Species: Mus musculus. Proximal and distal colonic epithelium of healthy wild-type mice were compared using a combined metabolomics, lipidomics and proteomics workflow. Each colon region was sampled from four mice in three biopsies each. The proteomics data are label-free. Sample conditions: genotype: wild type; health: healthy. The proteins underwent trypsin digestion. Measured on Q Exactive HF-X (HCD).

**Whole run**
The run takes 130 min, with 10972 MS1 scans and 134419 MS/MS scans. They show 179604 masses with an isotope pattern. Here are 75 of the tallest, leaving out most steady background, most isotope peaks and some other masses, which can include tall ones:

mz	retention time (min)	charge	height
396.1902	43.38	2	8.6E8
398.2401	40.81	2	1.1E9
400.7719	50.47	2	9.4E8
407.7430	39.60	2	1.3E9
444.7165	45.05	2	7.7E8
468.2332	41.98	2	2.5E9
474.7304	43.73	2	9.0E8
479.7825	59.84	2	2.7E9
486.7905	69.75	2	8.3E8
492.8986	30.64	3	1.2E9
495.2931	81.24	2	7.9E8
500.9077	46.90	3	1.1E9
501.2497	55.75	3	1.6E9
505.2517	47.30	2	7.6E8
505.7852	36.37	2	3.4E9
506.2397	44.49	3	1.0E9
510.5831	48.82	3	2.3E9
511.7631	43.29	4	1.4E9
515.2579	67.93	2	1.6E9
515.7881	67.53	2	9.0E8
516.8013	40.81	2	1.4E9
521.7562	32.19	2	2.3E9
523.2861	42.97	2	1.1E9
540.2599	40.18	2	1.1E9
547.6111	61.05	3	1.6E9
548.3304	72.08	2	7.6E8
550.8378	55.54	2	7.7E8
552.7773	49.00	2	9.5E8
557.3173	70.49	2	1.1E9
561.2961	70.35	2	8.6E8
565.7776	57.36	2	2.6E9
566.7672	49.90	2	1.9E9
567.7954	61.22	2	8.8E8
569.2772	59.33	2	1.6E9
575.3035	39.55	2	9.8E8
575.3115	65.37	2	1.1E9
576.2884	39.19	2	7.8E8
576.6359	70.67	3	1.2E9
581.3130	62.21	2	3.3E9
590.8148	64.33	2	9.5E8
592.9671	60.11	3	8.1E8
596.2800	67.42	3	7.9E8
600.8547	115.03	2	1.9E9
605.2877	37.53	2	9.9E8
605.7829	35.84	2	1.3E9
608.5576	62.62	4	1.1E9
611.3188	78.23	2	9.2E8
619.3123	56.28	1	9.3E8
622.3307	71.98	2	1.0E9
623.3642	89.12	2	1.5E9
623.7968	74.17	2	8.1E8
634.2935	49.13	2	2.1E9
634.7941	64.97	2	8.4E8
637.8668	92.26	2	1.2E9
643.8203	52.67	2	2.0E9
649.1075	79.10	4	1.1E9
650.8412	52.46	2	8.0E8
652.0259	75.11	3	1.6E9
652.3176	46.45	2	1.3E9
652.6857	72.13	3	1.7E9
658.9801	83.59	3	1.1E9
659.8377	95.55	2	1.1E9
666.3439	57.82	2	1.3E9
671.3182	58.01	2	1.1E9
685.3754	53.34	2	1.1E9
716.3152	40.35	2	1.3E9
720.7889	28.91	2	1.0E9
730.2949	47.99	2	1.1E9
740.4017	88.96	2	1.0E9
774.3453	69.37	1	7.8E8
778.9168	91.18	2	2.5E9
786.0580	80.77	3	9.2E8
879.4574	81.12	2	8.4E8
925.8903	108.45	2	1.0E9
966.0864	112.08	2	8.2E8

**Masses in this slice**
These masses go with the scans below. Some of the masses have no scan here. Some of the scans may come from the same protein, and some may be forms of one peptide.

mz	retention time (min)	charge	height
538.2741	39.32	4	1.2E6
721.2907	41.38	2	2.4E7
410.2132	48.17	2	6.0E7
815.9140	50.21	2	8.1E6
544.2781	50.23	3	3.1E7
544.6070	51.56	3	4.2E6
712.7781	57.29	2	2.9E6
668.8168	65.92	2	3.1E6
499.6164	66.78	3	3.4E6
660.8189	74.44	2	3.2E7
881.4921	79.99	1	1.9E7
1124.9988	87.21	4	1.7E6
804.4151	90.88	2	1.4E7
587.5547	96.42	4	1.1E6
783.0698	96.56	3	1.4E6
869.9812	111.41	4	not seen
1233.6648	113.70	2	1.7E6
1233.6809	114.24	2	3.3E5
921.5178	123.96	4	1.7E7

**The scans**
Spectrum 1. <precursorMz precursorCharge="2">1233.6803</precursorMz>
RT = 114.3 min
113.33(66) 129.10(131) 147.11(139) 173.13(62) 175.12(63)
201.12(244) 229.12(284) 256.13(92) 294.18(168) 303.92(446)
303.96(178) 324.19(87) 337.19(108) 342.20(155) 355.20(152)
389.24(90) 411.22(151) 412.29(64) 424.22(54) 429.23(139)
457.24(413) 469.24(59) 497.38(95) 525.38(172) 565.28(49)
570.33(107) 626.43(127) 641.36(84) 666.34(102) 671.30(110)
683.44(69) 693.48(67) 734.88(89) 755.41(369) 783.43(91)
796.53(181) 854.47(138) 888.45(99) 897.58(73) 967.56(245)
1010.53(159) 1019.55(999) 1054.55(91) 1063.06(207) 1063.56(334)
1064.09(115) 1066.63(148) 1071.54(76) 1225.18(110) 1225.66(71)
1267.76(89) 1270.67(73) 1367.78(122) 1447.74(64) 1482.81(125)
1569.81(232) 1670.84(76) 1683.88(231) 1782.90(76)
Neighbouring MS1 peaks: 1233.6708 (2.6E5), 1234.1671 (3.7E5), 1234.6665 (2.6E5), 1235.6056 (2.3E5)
Marked peaks:
mz,ion
147.11,y_1 +K
389.24,y_3 +LE
1569.81,y_14
1670.84,y_15 +T
412.29,b_4
525.38,b_5 +I
626.43,b_6 +T
683.44,b_7 +G
796.53,b_8 +I
897.58,b_9 +T
129.10,y_1-H2O
497.38,a_5
1225.18,precursor-NH3++
Peptide candidates:
1. KVALITGITGQDGSYLAEFLLEK, probability 0.90
From: GDP-mannose 4,6 dehydratase (Gmds, Q8K0C9)

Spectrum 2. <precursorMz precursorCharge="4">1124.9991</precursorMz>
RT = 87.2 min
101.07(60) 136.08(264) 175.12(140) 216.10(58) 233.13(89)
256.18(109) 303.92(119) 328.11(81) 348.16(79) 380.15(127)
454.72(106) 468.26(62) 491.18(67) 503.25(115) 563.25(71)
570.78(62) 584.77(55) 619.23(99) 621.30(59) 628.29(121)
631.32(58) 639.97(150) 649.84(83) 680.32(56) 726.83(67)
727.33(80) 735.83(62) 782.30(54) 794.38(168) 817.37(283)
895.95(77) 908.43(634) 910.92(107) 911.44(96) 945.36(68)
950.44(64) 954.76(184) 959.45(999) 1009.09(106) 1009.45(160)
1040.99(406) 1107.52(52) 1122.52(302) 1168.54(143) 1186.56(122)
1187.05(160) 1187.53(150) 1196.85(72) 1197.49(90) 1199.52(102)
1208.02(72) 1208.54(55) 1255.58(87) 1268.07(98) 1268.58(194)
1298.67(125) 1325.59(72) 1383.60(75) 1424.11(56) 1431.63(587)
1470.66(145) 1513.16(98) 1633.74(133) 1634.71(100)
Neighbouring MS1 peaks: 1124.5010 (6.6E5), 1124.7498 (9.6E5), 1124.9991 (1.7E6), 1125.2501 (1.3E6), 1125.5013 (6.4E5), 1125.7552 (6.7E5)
Marked peaks:
mz,ion
175.12,y_1 +R
621.30,y_5
1199.52,y_10
910.92,y_16++
959.45,y_17++ +P
639.97,y_17+++
1040.99,y_18++ +Y
1122.52,y_19++ +Y
1268.07,y_21++ +YQ
1325.59,y_22++ +D
1431.63,y_24++ +PD
954.76,y_24+++
1513.16,y_25++ +Y
256.18,b_2 +RV
468.26,b_4 +PD
631.32,b_5 +Y
794.38,b_6 +Y
908.43,b_7 +N
454.72,b_7++
503.25,b_8++ +P
1168.54,b_9 +Y
584.77,b_9++
1255.58,b_10 +S
628.29,b_10++
1470.66,b_12 +SQ
735.83,b_12++
1633.74,b_13 +Y
817.37,b_13++
1208.02,b_19++
950.44,y_17-H2O++
726.83,b_12-H2O++
727.33,b_12-NH3++
216.10,int. SQ
328.11,int. PDD
348.16,int. PYS
491.18,int. YPDD
563.25,int. PYSSQ
782.30,int. PDDYQY
101.07,Imm-Q
136.08,Imm-Y
Peptide candidates:
1. RVPDYYNPYSSQYPDDYQYYPPGVRPDSIC(cam)SMPAYDR isolated at M+2, probability 0.99
From: Pleckstrin homology domain-containing family A member 6 (Plekha6, Q7TQG1)

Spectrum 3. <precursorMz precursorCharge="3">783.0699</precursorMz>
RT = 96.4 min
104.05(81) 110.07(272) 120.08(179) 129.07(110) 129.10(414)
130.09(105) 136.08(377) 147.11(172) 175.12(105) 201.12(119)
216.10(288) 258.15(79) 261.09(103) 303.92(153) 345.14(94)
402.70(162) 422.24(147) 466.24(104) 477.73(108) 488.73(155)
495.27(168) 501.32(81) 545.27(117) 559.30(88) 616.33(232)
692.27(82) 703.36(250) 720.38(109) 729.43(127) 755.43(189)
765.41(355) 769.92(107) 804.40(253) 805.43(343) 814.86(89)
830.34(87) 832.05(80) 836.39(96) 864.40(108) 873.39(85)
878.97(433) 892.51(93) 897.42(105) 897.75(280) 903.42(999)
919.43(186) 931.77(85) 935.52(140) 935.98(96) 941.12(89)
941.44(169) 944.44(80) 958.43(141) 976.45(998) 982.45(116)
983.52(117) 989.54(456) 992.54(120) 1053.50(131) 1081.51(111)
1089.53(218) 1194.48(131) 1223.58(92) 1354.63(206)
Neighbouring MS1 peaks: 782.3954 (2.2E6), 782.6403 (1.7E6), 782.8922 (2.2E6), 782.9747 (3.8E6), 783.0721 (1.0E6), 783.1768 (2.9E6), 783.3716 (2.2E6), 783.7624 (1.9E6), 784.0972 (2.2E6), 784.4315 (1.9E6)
Marked peaks:
mz,ion
175.12,y_1 +R
720.38,y_12++
769.92,y_13++ +V
805.43,y_14++ +A
878.97,y_15++ +F
935.52,y_16++ +L
992.54,y_17++ +N
983.52,y_17-H2O++
110.07,Imm-H
120.08,Imm-F
136.08,Imm-Y
Peptide candidates:
1. EAYNLFAVNGILFNHESPRR, probability 0.90
From: GDP-mannose 4,6 dehydratase (Gmds, Q8K0C9)

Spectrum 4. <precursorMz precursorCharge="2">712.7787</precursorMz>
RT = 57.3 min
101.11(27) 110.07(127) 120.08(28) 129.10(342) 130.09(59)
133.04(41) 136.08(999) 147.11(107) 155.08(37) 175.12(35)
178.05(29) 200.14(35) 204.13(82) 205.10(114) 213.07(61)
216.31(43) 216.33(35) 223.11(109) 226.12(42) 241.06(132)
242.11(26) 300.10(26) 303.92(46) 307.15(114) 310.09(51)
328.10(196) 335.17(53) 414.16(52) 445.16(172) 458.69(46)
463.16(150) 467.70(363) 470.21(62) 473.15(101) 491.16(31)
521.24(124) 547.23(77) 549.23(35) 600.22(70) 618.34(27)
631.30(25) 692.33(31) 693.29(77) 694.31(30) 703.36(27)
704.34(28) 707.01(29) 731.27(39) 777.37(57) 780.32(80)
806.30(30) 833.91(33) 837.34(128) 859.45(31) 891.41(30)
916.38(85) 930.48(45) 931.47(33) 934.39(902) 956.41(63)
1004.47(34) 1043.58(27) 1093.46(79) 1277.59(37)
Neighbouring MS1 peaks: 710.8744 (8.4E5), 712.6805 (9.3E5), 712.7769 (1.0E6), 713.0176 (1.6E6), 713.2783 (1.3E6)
Marked peaks:
mz,ion
147.11,y_1 +K
204.13,y_2 +G
335.17,y_3 +M
521.24,y_5 +GE
693.29,y_7 +GD
780.32,y_8 +S
837.34,y_9 +G
934.39,y_10 +P
467.70,y_10++
549.23,y_11++ +Y
241.06,b_2 +C(pyrocam)P
328.10,b_3 +S
491.16,b_4 +Y
129.10,y_1-H2O
130.09,y_1-NH3
916.38,y_10-H2O
458.69,y_10-H2O++
310.09,b_3-H2O
473.15,b_4-H2O
213.07,a_2
300.10,a_3
463.16,a_4
155.08,int. PG
242.11,int. PGS
414.16,int. PGSGD
101.11,Imm-K
136.08,Imm-Y
Peptide candidates:
1. C(pyrocam)PSYPGSGDGEMGK, probability 0.75
From: GDP-mannose 4,6 dehydratase (Gmds, Q8K0C9), if the peptide is right

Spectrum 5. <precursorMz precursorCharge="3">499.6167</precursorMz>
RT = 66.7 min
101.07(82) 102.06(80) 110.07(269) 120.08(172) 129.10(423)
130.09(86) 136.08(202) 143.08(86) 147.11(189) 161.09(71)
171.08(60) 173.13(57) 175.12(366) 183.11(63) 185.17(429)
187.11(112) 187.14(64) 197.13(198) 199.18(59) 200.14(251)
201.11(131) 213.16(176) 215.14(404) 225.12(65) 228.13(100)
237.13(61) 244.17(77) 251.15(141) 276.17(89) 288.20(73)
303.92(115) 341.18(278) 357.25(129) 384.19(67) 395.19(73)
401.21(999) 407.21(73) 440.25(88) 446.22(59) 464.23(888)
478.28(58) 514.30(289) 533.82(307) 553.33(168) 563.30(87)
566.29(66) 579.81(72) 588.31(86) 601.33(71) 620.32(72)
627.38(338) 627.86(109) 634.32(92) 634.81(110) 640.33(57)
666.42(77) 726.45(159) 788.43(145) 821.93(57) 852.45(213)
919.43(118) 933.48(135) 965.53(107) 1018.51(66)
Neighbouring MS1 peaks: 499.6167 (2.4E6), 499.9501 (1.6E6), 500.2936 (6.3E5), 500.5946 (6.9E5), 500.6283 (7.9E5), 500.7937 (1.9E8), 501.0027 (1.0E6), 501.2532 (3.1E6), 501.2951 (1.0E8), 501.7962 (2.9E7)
Marked peaks:
mz,ion
175.12,y_1 +R
401.21,y_3 +PE
514.30,y_4 +I
627.38,y_5 +L
726.45,y_6 +V
533.82,y_9++ +PDK
627.86,y_11++ +ST
384.19,y_3-NH3
225.12,b_2-H2O
852.45,b_8-H2O
965.53,b_9-H2O
102.06,a_1
215.14,a_2
341.18,int. PDK
440.25,int. PDKV
553.33,int. PDKVL
666.42,int. PDKVLI
Peptide candidates:
1. ELSTPDKVLIPER, probability 0.99
From: Pleckstrin homology domain-containing family A member 6 (Plekha6, Q7TQG1)

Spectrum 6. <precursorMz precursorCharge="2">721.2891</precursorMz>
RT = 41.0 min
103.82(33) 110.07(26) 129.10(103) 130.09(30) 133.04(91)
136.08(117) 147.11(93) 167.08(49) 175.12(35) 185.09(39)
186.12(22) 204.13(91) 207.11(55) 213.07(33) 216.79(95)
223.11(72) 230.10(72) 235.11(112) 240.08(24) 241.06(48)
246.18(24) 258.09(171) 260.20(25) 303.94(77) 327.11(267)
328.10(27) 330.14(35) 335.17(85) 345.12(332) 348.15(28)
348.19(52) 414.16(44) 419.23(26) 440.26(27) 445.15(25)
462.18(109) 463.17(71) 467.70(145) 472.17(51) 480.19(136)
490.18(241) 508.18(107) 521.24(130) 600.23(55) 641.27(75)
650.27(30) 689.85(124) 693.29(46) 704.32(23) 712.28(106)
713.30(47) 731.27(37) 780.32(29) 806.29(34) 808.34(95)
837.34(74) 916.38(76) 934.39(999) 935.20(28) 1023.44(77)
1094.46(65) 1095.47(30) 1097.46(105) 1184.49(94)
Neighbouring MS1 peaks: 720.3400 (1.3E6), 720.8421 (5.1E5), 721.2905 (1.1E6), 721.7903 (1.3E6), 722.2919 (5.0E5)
Marked peaks:
mz,ion
147.11,y_1 +K
204.13,y_2 +G
335.17,y_3 +M
521.24,y_5 +GE
693.29,y_7 +GD
780.32,y_8 +S
837.34,y_9 +G
934.39,y_10 +P
467.70,y_10++
1097.46,y_11 +Y
1184.49,y_12 +S
641.27,y_13++ +P
258.09,b_2 +C(cam)P
345.12,b_3 +S
508.18,b_4 +Y
129.10,y_1-H2O
130.09,y_1-NH3
186.12,y_2-H2O
916.38,y_10-H2O
240.08,b_2-H2O
327.11,b_3-H2O
490.18,b_4-H2O
133.04,a_1
230.10,a_2
480.19,a_4
712.28,precursor-H2O++
167.08,int. PS-H2O
185.09,int. PS
414.16,int. PGSGD
136.08,Imm-Y
Peptide candidates:
1. C(cam)PSYPGSGDGEMGK, probability 0.99
From: GDP-mannose 4,6 dehydratase (Gmds, Q8K0C9)

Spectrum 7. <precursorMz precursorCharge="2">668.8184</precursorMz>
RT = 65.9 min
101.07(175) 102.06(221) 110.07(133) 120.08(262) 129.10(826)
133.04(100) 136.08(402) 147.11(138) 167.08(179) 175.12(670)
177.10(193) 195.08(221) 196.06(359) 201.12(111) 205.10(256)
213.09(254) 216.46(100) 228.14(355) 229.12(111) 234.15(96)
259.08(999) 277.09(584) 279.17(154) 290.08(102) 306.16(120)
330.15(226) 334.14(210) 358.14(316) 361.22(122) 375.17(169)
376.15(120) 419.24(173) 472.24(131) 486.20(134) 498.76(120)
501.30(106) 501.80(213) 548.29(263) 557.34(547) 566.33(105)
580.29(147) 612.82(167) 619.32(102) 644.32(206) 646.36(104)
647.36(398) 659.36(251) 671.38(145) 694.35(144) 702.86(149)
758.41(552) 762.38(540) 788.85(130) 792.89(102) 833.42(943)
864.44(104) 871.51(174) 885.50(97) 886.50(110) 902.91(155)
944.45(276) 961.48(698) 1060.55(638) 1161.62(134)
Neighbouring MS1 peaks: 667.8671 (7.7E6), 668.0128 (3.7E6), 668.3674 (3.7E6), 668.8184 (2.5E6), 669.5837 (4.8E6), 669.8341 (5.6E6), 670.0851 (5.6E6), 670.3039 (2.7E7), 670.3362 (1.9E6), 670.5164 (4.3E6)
Marked peaks:
mz,ion
175.12,y_1 +R
306.16,y_2 +M
419.24,y_3 +L
548.29,y_4 +E
647.36,y_5 +V
762.38,y_6 +D
833.42,y_7 +A
961.48,y_8 +Q
1060.55,y_9 +V
277.09,b_2 +EM(ox)
376.15,b_3 +V
944.45,y_8-NH3
472.24,y_8-H2O++
213.09,b_2-CH4SO
259.08,b_2-H2O
358.14,b_3-H2O
486.20,b_4-H2O
102.06,a_1
228.14,int. VQ
375.17,int. M(ox)VQ
101.07,Imm-Q
Peptide candidates:
1. EM(ox)VQADVELMR, probability 0.99
From: GDP-mannose 4,6 dehydratase (Gmds, Q8K0C9)
Probable co-eluting peptide: IDPIKREDAGEYQC(cam)EISNPVSVR, 4+, precursor 669.58. Ions: b_2 229.12, y_3 361.22, y_5 557.34, y_6 671.38, y_7 758.41, y_8 871.51

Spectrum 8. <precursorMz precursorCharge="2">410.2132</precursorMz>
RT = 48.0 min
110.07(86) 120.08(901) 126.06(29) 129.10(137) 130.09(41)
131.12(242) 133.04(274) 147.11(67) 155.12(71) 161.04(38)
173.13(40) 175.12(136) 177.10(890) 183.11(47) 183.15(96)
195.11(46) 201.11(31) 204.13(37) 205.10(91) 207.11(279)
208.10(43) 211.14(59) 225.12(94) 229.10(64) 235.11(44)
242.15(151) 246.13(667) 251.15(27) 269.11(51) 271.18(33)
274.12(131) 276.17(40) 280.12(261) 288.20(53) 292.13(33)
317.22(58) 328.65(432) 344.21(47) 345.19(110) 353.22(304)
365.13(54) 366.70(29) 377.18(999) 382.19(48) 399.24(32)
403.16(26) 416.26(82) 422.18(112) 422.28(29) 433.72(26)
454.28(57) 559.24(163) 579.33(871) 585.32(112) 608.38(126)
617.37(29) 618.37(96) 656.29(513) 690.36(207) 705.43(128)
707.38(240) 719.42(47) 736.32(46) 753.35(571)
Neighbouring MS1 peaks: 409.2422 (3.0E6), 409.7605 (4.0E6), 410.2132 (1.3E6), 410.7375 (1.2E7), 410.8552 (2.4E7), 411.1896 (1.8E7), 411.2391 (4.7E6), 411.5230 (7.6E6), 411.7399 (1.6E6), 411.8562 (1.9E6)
Marked peaks:
mz,ion
147.11,y_1 +K
204.13,y_2 +G
317.22,y_3 +I
454.28,y_4 +H
585.32,y_5 +M
366.70,y_6++ +F
235.11,b_2 +SF
129.10,y_1-H2O
130.09,y_1-NH3
207.11,a_2
110.07,Imm-H
120.08,Imm-F
Peptide candidates:
1. SFMHIGK, probability 0.99
From: GDP-mannose 4,6 dehydratase (Gmds, Q8K0C9)
Probable co-eluting peptide: GFC(cam)LPPHC(cam)SR, 3+, precursor 410.86. Ions: y_1 175.12, b_2 205.10, b_3 365.13, y_3 422.18, y_4 559.24, y_5 656.29, y_6 753.35

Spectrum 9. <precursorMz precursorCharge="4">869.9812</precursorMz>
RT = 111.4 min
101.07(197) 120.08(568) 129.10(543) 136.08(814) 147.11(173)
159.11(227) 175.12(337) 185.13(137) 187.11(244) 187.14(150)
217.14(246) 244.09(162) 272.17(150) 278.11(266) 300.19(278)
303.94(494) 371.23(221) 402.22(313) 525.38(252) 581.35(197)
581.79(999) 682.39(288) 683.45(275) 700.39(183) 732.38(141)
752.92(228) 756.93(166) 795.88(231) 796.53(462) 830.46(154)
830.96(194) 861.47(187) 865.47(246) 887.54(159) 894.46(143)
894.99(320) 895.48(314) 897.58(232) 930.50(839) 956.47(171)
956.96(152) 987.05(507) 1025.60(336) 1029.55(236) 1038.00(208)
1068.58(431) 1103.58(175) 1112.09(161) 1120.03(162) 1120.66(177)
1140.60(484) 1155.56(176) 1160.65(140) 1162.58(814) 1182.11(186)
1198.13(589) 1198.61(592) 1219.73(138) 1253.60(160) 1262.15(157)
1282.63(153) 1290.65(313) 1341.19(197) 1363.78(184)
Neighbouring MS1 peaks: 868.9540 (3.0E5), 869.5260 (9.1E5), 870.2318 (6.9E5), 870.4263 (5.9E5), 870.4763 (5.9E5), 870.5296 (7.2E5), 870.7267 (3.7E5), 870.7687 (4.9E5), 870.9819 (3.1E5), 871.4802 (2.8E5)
Relative to scan 1, the neutral mass is about 1010.55 Da heavier. Shared peaks include that scan's b_5, b_7, b_8 and b_9.
Marked peaks:
mz,ion
175.12,y_1 +R
581.35,y_5
1029.55,y_9
700.39,y_12++ +LEK
756.93,y_13++ +L
830.46,y_14++ +F
894.99,y_15++ +E
930.50,y_16++ +A
987.05,y_17++ +L
1068.58,y_18++ +Y
1112.09,y_19++ +S
1140.60,y_20++ +G
1198.13,y_21++ +D
1262.15,y_22++ +Q
1290.65,y_23++ +G
1341.19,y_24++ +T
894.46,y_24+++
525.38,b_5
683.45,b_7 +TG
796.53,b_8 +I
897.58,b_9 +T
1160.65,b_22++
1103.58,y_19-NH3++
865.47,precursor-H2O++++
185.13,int. AL
244.09,int. QD
371.23,int. LEK
101.07,Imm-Q
120.08,Imm-F
136.08,Imm-Y
830.96,y_14++ isotope
Peptide candidates:
1. KVALITGITGQDGSYLAEFLLEKGYEVHGIVR, probability 0.90
From: GDP-mannose 4,6 dehydratase (Gmds, Q8K0C9)

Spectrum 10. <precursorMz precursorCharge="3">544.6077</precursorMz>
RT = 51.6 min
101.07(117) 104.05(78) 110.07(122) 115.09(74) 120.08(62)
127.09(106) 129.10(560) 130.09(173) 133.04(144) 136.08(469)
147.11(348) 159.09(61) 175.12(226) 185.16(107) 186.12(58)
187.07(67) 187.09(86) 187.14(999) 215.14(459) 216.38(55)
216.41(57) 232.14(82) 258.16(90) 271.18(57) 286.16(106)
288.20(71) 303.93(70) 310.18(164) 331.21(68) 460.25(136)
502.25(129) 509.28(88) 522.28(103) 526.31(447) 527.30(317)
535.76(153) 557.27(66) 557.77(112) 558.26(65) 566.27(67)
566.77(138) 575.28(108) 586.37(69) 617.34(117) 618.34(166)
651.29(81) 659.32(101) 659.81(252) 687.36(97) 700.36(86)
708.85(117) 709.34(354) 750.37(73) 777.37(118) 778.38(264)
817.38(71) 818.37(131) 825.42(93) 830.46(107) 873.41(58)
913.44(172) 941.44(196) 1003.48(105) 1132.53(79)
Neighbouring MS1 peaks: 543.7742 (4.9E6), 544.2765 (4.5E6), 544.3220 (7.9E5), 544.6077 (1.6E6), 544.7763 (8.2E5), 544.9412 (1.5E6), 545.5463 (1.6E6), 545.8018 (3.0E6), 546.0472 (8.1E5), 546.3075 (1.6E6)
Marked peaks:
mz,ion
175.12,y_1 +R
232.14,y_2 +G
331.21,y_3 +V
460.25,y_4 +E
575.28,y_5 +N(deam)
818.37,y_7 +NE
1003.48,y_9 +GK
502.25,y_9++
1132.53,y_10 +E
566.77,y_10++
659.81,y_11++ +W
709.34,y_12++ +V
215.14,b_2 +TI
557.27,y_5-H2O
558.26,y_5-NH3
557.77,y_10-H2O++
187.14,a_2
159.09,Imm-W
Peptide candidates:
1. TIVWEGKNEN(deam)EVGR, probability 0.95
From: GDP-mannose 4,6 dehydratase (Gmds, Q8K0C9)

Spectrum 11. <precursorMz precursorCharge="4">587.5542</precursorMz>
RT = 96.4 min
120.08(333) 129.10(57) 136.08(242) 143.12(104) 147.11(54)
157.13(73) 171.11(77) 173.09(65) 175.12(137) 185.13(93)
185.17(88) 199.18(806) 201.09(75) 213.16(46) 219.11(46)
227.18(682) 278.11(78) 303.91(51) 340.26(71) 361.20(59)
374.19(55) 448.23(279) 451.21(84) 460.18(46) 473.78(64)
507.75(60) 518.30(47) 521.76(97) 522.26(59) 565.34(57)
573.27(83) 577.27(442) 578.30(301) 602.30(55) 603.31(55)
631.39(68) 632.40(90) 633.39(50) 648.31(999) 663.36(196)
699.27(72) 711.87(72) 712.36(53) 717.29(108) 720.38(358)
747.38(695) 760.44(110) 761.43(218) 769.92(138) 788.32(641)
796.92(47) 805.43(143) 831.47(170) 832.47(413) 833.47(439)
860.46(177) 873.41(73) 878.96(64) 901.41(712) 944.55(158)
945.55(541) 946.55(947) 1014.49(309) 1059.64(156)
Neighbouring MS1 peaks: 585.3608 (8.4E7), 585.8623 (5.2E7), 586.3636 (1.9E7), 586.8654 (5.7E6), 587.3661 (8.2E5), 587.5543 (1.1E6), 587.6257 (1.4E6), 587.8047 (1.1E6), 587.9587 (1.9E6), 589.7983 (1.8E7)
The same neutral mass as scan 3, in a different charge state and at about the same time. The peaks in common include scan 3's y_1, y_12++, y_13++, y_14++ and y_15++.
Marked peaks:
mz,ion
175.12,y_1 +R
448.23,y_7++
521.76,y_8++ +F
578.30,y_9++ +L
663.36,y_11++ +GI
720.38,y_12++ +N
769.92,y_13++ +V
805.43,y_14++ +A
878.96,y_15++ +F
201.09,b_2 +EA
711.87,y_12-NH3++
796.92,y_14-NH3++
460.18,b_4-H2O
573.27,b_5-H2O
173.09,a_2
120.08,Imm-F
136.08,Imm-Y
Peptide candidates:
1. EAYNLFAVNGILFNHESPRR, probability 0.99
From: GDP-mannose 4,6 dehydratase (Gmds, Q8K0C9)

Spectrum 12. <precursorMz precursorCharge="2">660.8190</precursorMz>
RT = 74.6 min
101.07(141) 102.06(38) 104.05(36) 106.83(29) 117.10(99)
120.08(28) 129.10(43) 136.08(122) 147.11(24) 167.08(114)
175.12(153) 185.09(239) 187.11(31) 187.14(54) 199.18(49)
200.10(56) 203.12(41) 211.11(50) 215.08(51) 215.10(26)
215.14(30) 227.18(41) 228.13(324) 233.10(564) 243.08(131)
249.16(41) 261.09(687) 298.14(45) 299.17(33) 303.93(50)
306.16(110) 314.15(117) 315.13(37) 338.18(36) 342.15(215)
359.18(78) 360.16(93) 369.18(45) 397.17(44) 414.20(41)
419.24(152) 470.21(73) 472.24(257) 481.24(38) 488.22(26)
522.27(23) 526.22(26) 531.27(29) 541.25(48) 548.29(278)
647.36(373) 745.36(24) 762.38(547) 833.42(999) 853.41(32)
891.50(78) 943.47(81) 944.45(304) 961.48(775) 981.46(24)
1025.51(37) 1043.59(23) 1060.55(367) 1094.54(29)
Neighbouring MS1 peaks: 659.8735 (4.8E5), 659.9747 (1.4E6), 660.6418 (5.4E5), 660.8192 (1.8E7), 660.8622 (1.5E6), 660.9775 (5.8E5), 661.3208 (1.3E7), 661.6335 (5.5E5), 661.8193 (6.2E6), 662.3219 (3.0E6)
Compared with scan 7, this peptide measures about 16.00 Da lighter. Recurring here: scan 7's y_2, y_3, y_4, y_5, y_6, y_7, y_8 and y_9. Moved by the same mass: scan 7's b_2 to 261.09, b_3 to 360.16.
Marked peaks:
mz,ion
175.12,y_1 +R
306.16,y_2 +M
419.24,y_3 +L
548.29,y_4 +E
647.36,y_5 +V
762.38,y_6 +D
833.42,y_7 +A
961.48,y_8 +Q
481.24,y_8++
1060.55,y_9 +V
261.09,b_2 +EM
360.16,b_3 +V
488.22,b_4 +Q
745.36,y_6-NH3
943.47,y_8-H2O
944.45,y_8-NH3
472.24,y_8-H2O++
522.27,y_9-NH3++
243.08,b_2-H2O
342.15,b_3-H2O
470.21,b_4-H2O
541.25,b_5-H2O
102.06,a_1
233.10,a_2
187.11,int. DV-CO
200.10,int. QA
215.10,int. DV
228.13,int. VQ
299.17,int. VQA
359.18,int. MVQ
414.20,int. VQAD
101.07,Imm-Q
104.05,Imm-M
Peptide candidates:
1. EMVQADVELMR, probability 0.99
From: GDP-mannose 4,6 dehydratase (Gmds, Q8K0C9)

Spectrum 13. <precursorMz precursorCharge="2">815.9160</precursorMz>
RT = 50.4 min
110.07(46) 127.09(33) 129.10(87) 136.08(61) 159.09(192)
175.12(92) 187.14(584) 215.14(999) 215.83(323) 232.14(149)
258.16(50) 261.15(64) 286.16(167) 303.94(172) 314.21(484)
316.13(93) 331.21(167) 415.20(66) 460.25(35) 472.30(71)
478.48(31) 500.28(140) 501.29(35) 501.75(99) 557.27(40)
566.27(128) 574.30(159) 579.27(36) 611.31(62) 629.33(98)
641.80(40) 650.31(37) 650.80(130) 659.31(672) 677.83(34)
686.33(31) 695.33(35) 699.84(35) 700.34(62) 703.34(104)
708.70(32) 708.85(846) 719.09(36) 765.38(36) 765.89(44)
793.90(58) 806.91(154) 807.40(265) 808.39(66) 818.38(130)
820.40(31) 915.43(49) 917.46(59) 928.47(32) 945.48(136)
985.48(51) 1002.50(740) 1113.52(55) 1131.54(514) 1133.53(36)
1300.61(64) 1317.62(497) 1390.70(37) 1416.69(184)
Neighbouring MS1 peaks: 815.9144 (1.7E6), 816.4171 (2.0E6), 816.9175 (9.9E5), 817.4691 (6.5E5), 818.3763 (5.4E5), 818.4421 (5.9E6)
Relative to scan 10, the neutral mass is about 0.98 Da lighter. Recurring here: scan 10's b_2, y_1, y_2, y_3 and y_4. Shifted by that mass, divided by the ion's charge: scan 10's y_5 to 574.30, y_9 to 1002.50, y_9++ to 501.75, y_10 to 1131.54, y_10++ to 566.27.
Marked peaks:
mz,ion
175.12,y_1 +R
232.14,y_2 +G
331.21,y_3 +V
460.25,y_4 +E
574.30,y_5 +N
703.34,y_6 +E
945.48,y_8 +KN
1002.50,y_9 +G
501.75,y_9++
1131.54,y_10 +E
566.27,y_10++
1317.62,y_11 +W
659.31,y_11++
1416.69,y_12 +V
708.85,y_12++
765.38,y_13++ +I
215.14,b_2 +TI
314.21,b_3 +V
500.28,b_4 +W
629.33,b_5 +E
1300.61,b_11
700.34,b_12++ +V
557.27,y_5-NH3
1113.52,y_10-H2O
650.31,y_11-H2O++
699.84,y_12-H2O++
611.31,b_5-H2O
187.14,a_2
806.91,precursor-H2O++
807.40,precursor-NH3++
258.16,int. VW-CO
286.16,int. VW
316.13,int. WE
415.20,int. VWE
159.09,Imm-W
765.89,y_13++ isotope
Peptide candidates:
1. TIVWEGKNENEVGR, probability 0.99
From: GDP-mannose 4,6 dehydratase (Gmds, Q8K0C9)

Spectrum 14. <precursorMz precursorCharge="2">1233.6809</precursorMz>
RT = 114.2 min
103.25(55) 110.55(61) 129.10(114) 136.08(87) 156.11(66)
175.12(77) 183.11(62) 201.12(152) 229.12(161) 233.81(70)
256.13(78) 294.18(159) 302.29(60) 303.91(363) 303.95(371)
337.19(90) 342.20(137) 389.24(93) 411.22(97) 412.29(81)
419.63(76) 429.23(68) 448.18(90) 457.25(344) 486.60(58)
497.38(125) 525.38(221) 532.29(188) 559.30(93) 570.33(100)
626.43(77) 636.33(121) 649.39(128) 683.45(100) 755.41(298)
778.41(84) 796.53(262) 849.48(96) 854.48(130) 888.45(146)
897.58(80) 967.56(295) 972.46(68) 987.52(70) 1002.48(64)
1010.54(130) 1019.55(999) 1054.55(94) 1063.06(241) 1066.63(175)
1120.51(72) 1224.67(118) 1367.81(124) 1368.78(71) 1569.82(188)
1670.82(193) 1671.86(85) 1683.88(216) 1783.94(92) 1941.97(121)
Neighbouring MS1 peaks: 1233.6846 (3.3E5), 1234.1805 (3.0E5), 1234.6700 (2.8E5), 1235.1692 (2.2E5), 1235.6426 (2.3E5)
Same precursor as scan 1 and at about the same time. Shared peaks include scan 1's b_4, b_5, b_6, b_7, b_8, b_9, y_3 and y_15.
Marked peaks:
mz,ion
389.24,y_3 +LEK
649.39,y_5 +FL
849.48,y_7 +AE
1670.82,y_15
1783.94,y_16 +I
1941.97,y_18 +TG
412.29,b_4
525.38,b_5 +I
626.43,b_6 +T
683.45,b_7 +G
796.53,b_8 +I
897.58,b_9 +T
129.10,y_1-H2O
497.38,a_5
1224.67,precursor-H2O++
136.08,Imm-Y
Peptide candidates:
1. KVALITGITGQDGSYLAEFLLEK, probability 0.90
From: GDP-mannose 4,6 dehydratase (Gmds, Q8K0C9)

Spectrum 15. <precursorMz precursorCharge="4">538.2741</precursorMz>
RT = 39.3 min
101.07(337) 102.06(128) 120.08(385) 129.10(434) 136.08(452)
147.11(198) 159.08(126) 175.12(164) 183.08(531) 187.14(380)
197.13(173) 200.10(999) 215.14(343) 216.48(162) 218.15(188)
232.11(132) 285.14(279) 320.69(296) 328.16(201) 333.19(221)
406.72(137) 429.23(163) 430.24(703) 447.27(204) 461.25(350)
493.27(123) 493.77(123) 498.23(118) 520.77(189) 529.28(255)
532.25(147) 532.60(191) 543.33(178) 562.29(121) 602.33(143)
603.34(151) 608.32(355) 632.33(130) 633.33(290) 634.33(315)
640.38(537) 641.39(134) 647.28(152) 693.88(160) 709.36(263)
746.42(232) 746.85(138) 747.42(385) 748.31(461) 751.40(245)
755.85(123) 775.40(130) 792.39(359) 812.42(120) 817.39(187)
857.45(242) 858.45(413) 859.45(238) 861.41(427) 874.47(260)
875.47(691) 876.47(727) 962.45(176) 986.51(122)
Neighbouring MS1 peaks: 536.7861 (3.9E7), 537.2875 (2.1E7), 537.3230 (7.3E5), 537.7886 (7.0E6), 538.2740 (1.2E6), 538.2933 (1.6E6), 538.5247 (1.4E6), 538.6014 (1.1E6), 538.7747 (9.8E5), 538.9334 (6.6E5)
Marked peaks:
mz,ion
175.12,y_1 +R
430.24,y_4 +GTP
543.33,y_5 +L
640.38,y_6 +P
320.69,y_6++
159.08,b_2 +TG
755.85,b_14++
562.29,y_11-NH3++
746.85,b_14-H2O++
101.07,Imm-Q
102.06,Imm-E
136.08,Imm-Y
Peptide candidates:
1. TGYETSKKDPSQTSPLGTPR, probability 0.90
From: Pleckstrin homology domain-containing family A member 6 (Plekha6, Q7TQG1)

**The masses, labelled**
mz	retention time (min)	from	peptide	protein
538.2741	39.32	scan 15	TGYETSKKDPSQTSPLGTPR	Plekha6
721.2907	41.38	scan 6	C(cam)PSYPGSGDGEMGK	Gmds
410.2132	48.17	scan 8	SFMHIGK	Gmds
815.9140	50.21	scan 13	TIVWEGKNENEVGR	Gmds
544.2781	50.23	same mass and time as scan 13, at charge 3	TIVWEGKNENEVGR	Gmds
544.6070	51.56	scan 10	TIVWEGKNEN(deam)EVGR	Gmds
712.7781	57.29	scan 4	C(pyrocam)PSYPGSGDGEMGK (uncertain)	Gmds, if the peptide is right
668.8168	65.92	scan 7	EM(ox)VQADVELMR	Gmds
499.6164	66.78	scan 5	ELSTPDKVLIPER	Plekha6
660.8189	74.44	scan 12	EMVQADVELMR	Gmds
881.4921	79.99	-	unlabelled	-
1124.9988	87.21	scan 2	RVPDYYNPYSSQYPDDYQYYPPGVRPDSIC(cam)SMPAYDR isolated at M+2	Plekha6
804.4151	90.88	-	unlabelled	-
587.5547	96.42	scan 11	EAYNLFAVNGILFNHESPRR	Gmds
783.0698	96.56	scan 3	EAYNLFAVNGILFNHESPRR	Gmds
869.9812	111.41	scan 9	KVALITGITGQDGSYLAEFLLEKGYEVHGIVR	Gmds
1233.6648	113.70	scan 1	KVALITGITGQDGSYLAEFLLEK	Gmds
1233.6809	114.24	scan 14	KVALITGITGQDGSYLAEFLLEK	Gmds
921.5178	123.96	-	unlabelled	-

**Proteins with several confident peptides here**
- Scans 1, 3, 6, 7, 8, 9, 10, 11, 12, 13 and 14: 7 peptides of GDP-mannose 4,6 dehydratase (Gmds, Q8K0C9). These scans cover residues 8-21, 24-55, 195-214, 288-308 and 357-367 of its 372 residues. Scan 4 may belong here too.
- Scans 2, 5 and 15: 3 peptides of Pleckstrin homology domain-containing family A member 6 (Plekha6, Q7TQG1). These scans cover residues 346-382, 851-870 and 1042-1054 of its 1173 residues.